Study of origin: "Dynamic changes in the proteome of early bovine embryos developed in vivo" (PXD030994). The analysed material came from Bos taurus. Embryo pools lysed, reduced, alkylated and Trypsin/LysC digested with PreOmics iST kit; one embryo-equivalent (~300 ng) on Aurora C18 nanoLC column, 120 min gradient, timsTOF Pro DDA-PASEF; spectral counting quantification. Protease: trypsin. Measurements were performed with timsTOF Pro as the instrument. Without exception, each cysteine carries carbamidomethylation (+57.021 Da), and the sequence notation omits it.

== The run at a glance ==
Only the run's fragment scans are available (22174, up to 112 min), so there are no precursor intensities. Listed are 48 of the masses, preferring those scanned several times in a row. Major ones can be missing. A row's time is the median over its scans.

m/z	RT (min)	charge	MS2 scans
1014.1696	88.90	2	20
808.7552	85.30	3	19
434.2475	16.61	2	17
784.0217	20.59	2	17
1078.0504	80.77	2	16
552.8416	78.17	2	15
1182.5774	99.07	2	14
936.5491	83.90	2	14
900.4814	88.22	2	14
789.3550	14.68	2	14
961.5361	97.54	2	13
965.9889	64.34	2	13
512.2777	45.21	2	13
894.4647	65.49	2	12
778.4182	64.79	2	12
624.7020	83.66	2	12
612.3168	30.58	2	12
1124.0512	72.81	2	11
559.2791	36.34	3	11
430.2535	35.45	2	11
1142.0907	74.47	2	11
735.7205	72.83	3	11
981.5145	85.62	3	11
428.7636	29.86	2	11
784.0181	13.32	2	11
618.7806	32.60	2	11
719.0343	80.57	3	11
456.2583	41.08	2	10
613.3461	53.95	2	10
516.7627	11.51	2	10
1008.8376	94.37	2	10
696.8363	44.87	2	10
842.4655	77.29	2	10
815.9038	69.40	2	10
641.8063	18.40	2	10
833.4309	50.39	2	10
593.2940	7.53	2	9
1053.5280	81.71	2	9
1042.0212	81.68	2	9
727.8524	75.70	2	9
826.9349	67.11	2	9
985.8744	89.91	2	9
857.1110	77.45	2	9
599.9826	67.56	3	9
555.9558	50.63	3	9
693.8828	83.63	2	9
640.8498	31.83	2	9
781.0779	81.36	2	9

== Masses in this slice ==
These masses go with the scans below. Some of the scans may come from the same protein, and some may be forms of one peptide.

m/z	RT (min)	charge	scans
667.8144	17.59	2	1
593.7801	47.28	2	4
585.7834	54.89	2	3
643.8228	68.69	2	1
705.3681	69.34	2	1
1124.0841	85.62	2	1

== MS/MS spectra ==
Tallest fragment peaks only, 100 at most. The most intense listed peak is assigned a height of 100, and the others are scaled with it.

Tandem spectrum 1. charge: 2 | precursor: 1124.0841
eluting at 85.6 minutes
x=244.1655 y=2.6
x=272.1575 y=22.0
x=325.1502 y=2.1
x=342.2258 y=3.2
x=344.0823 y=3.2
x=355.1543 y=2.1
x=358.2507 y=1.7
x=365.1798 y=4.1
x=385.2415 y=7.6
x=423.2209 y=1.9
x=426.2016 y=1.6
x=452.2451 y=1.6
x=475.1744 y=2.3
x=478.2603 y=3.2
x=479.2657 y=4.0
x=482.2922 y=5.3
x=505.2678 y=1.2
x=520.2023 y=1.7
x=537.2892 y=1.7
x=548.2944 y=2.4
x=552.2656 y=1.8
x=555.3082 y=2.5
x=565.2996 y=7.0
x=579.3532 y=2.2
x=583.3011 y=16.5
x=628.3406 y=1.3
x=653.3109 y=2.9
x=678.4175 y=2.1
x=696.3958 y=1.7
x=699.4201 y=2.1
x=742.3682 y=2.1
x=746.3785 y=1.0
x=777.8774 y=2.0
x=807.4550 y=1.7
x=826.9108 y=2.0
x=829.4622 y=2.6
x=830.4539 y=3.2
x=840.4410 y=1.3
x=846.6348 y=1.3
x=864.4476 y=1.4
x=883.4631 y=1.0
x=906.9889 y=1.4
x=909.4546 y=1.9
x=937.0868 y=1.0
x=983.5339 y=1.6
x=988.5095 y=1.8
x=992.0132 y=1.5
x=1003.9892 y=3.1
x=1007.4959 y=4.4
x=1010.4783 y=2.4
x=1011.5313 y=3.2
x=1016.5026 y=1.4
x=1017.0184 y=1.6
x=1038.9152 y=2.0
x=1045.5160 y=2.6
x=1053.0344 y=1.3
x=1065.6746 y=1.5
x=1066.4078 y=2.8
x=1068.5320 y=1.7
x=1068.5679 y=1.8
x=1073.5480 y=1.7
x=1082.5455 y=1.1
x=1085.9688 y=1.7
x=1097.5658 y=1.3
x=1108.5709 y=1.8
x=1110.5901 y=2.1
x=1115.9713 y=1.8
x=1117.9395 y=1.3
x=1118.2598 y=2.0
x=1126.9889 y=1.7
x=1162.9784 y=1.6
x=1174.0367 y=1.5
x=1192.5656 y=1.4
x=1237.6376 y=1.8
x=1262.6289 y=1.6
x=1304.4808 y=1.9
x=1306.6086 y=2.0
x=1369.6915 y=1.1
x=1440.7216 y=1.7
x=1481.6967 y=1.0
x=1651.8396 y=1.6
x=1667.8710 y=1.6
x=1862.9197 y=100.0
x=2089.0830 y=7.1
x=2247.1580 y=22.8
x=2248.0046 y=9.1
Proposed peptide: SALIPPVEETAFYPSPYPIR (99%)
From: Presenilin-associated rhomboid-like protein, mitochondrial (PARL, Q2KHV4)
Fragment annotation: [(1862.9197, "b17"), (2247.1580, "parent"), (272.1575, "b3"), (385.2415, "b4"), (2089.0830, "y18"), (482.2922, "b5"), (653.3109, "PPVEET internal"), (244.1655, "a3"), (829.4622, "y7"), (579.3532, "b6"), (678.4175, "b7"), (423.2209, "PPVE internal"), (552.2656, "PPVEE internal"), (1108.5709, "b11"), (1237.6376, "b12-H2O"), (988.5095, "y17++"), (1440.7216, "y12"), (807.4550, "b8"), (628.3406, "y5-NH3")]

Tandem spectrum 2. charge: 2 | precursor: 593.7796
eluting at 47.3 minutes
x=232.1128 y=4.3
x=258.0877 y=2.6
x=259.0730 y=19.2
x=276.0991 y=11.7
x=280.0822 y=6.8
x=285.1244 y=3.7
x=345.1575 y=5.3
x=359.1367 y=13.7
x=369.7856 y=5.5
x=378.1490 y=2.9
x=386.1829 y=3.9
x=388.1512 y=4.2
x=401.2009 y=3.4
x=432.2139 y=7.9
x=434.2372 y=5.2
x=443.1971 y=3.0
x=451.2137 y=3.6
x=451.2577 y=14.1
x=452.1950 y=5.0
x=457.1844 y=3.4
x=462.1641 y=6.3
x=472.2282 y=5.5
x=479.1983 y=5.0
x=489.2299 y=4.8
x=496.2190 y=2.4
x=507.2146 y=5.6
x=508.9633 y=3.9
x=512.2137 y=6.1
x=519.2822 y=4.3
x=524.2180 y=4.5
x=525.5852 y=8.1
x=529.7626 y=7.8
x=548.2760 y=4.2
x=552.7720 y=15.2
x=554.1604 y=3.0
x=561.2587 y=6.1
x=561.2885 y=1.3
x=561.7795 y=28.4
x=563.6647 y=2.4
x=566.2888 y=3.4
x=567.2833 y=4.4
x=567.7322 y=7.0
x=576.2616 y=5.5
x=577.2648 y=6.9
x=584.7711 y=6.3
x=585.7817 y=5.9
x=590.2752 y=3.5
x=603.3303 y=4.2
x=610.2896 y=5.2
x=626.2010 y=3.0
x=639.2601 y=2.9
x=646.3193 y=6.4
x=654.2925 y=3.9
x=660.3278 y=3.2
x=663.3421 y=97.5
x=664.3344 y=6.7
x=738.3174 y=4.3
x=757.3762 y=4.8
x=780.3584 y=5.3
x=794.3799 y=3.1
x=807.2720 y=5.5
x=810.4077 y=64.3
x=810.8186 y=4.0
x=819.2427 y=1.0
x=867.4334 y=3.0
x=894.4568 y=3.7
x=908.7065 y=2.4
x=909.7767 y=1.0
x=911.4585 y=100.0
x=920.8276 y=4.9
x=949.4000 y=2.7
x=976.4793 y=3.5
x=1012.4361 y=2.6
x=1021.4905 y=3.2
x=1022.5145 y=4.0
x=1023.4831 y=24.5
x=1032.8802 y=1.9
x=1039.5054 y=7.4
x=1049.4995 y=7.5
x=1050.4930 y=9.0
Proposed peptide: M(+15.99)QTFPDLYR (99%)
From: Mitochondrial ornithine transporter 1 (SLC25A15, Q2KHW4)
Fragment annotation: [(911.4585, "y7"), (663.3421, "y5"), (810.4077, "y6"), (561.7795, "parent-CH4SO++"), (259.0730, "b2-NH3"), (451.2577, "y3"), (359.1367, "b3-H2O"), (276.0991, "b2"), (1039.5054, "y8"), (646.3193, "y5-NH3"), (584.7711, "parent-H2O++"), (434.2372, "y3-NH3"), (489.2299, "PDLY internal"), (524.2180, "b4"), (548.2760, "y4-H2O"), (566.2888, "y4"), (1021.4905, "y8-H2O"), (258.0877, "b2-H2O"), (1012.4361, "b8"), (496.2190, "a4")]

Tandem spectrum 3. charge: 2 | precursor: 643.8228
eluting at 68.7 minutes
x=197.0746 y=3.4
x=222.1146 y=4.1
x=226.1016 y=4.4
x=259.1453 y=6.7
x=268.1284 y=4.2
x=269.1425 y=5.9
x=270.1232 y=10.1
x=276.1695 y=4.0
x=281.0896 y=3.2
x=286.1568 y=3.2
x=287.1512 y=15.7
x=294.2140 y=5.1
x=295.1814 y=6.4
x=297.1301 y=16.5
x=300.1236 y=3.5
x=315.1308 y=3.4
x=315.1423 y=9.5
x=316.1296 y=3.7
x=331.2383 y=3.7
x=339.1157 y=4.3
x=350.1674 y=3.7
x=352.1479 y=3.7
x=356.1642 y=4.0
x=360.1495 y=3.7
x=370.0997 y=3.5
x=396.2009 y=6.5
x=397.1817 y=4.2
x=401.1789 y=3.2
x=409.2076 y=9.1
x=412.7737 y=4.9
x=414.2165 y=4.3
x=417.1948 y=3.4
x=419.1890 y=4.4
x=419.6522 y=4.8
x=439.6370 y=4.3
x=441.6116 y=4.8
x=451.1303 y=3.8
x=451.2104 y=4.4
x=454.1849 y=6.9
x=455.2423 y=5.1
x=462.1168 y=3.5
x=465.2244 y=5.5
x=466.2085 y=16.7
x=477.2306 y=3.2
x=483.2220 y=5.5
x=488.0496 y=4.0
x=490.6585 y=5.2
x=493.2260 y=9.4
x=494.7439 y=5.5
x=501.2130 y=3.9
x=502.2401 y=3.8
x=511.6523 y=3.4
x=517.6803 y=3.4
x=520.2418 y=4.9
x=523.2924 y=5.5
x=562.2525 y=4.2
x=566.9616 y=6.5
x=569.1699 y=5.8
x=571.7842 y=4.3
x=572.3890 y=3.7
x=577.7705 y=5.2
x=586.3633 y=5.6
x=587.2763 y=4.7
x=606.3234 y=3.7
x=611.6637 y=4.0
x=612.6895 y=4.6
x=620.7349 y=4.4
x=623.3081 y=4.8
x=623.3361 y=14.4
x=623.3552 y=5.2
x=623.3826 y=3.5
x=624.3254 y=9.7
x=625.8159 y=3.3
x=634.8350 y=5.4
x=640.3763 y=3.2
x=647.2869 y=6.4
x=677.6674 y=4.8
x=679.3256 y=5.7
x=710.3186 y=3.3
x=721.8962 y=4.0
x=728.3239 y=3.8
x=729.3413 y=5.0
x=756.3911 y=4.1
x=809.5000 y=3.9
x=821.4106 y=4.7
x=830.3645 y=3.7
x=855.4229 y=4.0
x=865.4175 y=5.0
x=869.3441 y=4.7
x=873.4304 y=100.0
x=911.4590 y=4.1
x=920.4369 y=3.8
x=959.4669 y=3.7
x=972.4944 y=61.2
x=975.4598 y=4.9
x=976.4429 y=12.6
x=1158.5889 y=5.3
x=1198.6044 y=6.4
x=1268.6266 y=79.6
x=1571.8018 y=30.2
Proposed peptide: QWVSYTIDFK (99%)
From: Sortilin (SORT1, A0A3Q1MFM8)
Fragment annotation: [(873.4304, "y7"), (972.4944, "y8"), (297.1301, "b2-H2O"), (287.1512, "a2"), (623.3361, "y5"), (976.4429, "b8-NH3"), (315.1423, "b2"), (493.2260, "YTID internal"), (409.2076, "y3"), (396.2009, "b3-H2O"), (647.2869, "b5-NH3"), (1158.5889, "y9"), (975.4598, "b8-H2O"), (414.2165, "b3"), (397.1817, "b3-NH3"), (276.1695, "y2-H2O"), (855.4229, "y7-H2O"), (606.3234, "y5-NH3"), (352.1479, "SYT internal"), (350.1674, "VSY internal"), (477.2306, "TIDF internal")]

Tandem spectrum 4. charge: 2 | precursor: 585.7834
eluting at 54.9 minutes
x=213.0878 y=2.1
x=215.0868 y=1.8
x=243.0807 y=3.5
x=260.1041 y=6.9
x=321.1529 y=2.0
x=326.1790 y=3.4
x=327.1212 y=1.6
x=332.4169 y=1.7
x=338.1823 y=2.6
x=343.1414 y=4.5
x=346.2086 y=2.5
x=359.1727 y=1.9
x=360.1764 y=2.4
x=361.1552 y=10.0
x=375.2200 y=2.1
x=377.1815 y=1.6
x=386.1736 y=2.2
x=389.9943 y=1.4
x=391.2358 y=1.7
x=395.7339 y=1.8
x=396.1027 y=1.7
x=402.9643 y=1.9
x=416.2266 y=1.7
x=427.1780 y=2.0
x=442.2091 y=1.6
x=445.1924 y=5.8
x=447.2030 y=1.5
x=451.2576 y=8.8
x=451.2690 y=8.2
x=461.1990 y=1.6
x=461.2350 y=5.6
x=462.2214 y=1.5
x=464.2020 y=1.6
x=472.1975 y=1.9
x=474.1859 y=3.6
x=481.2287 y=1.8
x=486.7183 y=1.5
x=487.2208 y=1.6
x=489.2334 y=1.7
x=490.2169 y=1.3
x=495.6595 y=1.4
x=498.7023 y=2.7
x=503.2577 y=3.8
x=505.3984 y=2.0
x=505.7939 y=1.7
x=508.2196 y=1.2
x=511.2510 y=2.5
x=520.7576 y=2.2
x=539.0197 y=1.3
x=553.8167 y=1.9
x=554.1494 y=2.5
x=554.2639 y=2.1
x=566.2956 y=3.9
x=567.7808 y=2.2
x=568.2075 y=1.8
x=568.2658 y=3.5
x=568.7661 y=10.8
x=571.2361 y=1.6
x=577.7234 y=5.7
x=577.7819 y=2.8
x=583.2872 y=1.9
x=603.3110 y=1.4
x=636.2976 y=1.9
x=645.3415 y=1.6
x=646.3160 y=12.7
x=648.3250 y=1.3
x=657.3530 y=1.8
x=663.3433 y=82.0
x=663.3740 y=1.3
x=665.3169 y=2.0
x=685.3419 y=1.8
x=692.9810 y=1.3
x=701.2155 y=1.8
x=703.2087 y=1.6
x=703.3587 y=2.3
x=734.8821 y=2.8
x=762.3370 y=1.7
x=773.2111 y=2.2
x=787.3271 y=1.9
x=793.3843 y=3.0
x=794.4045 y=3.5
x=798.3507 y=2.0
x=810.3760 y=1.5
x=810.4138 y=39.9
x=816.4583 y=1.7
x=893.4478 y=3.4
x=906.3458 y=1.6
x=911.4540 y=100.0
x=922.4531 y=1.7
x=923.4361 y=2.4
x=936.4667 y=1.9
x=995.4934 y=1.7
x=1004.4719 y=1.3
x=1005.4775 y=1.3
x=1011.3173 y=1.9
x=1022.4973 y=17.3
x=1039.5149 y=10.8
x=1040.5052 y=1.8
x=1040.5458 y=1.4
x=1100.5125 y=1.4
Relative to scan 2, the neutral mass is about 15.99 Da lighter. Recurring here: scan 2's y3, y4, y5, y6, y7 and y8. Shifted by that mass: that scan's b2 to 260.1041, b4 to 508.2196.
Proposed peptide: MQTFPDLYR (99%)
From: Mitochondrial ornithine transporter 1 (SLC25A15, Q2KHW4)
Fragment annotation: [(911.4540, "y7"), (663.3433, "y5"), (810.4138, "y6"), (1022.4973, "y8-NH3"), (646.3160, "y5-NH3"), (1039.5149, "y8"), (361.1552, "b3"), (451.2690, "y3"), (260.1041, "b2"), (343.1414, "b3-H2O"), (566.2956, "y4"), (243.0807, "b2-NH3"), (893.4478, "y7-H2O"), (793.3843, "y6-NH3"), (338.1823, "y2"), (511.2510, "y8-H2O++"), (213.0878, "PD internal"), (321.1529, "y2-NH3"), (359.1727, "QTF-H2O internal"), (489.2334, "PDLY internal"), (377.1815, "QTF internal"), (645.3415, "y5-H2O"), (461.1990, "TFPD internal"), (490.2169, "b4-H2O"), (508.2196, "b4")]

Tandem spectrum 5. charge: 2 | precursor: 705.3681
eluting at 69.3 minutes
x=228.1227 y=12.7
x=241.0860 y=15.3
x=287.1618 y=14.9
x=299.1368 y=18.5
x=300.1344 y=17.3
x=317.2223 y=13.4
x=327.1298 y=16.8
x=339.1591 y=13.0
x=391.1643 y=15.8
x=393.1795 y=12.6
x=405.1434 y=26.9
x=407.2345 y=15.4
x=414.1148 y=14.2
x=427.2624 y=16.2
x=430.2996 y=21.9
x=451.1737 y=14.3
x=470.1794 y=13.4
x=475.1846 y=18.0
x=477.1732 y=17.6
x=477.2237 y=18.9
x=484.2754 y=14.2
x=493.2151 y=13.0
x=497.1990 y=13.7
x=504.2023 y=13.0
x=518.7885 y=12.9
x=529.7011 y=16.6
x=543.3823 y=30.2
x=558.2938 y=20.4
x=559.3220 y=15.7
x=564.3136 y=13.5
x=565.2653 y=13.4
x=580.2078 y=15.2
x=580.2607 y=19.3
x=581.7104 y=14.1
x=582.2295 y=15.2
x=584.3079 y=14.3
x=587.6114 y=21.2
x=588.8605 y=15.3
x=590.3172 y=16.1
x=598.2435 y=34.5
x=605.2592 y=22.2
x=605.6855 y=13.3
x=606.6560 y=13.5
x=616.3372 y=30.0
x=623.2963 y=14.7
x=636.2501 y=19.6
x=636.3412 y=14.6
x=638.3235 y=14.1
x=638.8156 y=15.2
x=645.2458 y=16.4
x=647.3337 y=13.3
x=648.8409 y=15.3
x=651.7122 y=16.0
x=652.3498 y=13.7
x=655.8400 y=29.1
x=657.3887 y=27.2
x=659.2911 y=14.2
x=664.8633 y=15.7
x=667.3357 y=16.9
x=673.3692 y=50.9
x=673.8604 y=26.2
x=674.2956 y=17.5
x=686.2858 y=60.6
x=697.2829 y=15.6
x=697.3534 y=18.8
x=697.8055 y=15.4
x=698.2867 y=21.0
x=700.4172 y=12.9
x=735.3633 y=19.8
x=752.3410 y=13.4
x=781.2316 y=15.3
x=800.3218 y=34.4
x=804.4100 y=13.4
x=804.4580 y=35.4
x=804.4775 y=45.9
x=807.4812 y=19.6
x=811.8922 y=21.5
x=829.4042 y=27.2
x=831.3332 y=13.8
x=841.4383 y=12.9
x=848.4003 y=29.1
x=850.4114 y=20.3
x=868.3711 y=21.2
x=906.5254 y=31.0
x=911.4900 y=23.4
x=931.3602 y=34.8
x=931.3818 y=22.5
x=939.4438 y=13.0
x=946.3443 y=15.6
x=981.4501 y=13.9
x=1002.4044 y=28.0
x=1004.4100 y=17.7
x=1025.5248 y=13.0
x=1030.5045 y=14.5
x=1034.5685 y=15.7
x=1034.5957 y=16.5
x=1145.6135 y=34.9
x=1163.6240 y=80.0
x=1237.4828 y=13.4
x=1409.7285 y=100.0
Proposed peptide: VM(+15.99)EQTFDLLIGK (99%)
From: Arginase-2, mitochondrial (ARG2, Q58DL1)
Fragment annotation: [(1409.7285, "parent"), (1163.6240, "y10"), (673.3692, "parent-CH4SO++"), (1145.6135, "y10-H2O"), (906.5254, "y8"), (543.3823, "y5"), (655.8400, "y11++"), (605.2592, "b5"), (430.2996, "y4"), (1034.5957, "y9"), (317.2223, "y3"), (752.3410, "b6"), (647.3337, "y11-NH3++"), (504.2023, "b4")]

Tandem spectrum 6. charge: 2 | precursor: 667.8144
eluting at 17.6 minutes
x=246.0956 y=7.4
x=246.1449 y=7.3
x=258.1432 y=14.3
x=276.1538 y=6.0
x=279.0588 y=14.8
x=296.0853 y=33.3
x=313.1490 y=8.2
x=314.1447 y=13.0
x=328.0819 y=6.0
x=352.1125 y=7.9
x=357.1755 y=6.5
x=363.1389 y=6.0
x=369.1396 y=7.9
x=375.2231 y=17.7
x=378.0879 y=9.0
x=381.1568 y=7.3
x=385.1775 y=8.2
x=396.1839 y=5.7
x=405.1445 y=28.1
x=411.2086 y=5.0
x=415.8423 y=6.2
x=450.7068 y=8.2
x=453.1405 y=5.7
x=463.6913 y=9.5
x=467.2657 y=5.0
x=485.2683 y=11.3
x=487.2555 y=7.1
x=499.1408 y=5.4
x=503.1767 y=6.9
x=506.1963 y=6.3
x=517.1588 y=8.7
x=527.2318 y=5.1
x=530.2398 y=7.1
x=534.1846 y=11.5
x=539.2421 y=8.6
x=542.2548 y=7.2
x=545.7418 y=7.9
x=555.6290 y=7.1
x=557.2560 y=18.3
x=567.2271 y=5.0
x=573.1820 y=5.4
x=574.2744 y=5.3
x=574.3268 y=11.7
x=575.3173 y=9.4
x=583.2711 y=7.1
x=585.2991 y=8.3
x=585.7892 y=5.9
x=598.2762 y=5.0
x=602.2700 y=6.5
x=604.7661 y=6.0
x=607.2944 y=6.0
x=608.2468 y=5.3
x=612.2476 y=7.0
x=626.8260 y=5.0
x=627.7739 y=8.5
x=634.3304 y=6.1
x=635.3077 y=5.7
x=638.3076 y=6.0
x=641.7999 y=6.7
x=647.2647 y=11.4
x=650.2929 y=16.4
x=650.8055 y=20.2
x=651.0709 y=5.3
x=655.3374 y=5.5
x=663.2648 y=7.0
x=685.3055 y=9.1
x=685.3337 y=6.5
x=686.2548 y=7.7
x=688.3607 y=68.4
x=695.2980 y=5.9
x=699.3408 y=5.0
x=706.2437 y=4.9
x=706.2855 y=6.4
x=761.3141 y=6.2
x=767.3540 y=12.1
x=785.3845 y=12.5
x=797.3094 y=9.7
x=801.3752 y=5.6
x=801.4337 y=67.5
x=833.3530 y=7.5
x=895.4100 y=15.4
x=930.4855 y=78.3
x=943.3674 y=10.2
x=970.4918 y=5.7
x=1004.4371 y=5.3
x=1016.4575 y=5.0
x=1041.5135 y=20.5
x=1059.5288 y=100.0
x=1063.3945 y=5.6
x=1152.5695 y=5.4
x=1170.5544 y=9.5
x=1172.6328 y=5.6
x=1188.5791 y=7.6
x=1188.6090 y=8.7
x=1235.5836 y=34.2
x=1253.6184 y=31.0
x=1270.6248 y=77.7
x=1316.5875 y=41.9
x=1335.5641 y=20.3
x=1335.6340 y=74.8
Proposed peptide: M(+15.99)QEELNAQVEK (99%)
From: Selenoprotein S (SELENOS, Q2KI76)
Fragment annotation: [(1059.5288, "y9"), (930.4855, "y8"), (688.3607, "y6"), (801.4337, "y7"), (405.1445, "b3"), (1041.5135, "y9-H2O"), (375.2231, "y3"), (258.1432, "y2-H2O"), (314.1447, "NAQ internal"), (574.3268, "y5"), (534.1846, "b4"), (647.2647, "b5"), (485.2683, "y4-H2O"), (943.3674, "b8-NH3"), (1170.5544, "y10-NH3"), (517.1588, "b4-NH3"), (585.2991, "y10-H2O++"), (583.2711, "b5-CH4SO"), (357.1755, "ELN internal"), (761.3141, "b6"), (276.1538, "y2"), (585.7892, "y10-NH3++")]

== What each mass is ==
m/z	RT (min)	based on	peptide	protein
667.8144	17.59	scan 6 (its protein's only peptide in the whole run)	M(+15.99)QEELNAQVEK	SELENOS (rests on one peptide)
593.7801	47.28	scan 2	M(+15.99)QTFPDLYR	SLC25A15
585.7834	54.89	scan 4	MQTFPDLYR	SLC25A15
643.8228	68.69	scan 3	QWVSYTIDFK	SORT1
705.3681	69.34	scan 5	VM(+15.99)EQTFDLLIGK	ARG2
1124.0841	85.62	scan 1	SALIPPVEETAFYPSPYPIR	PARL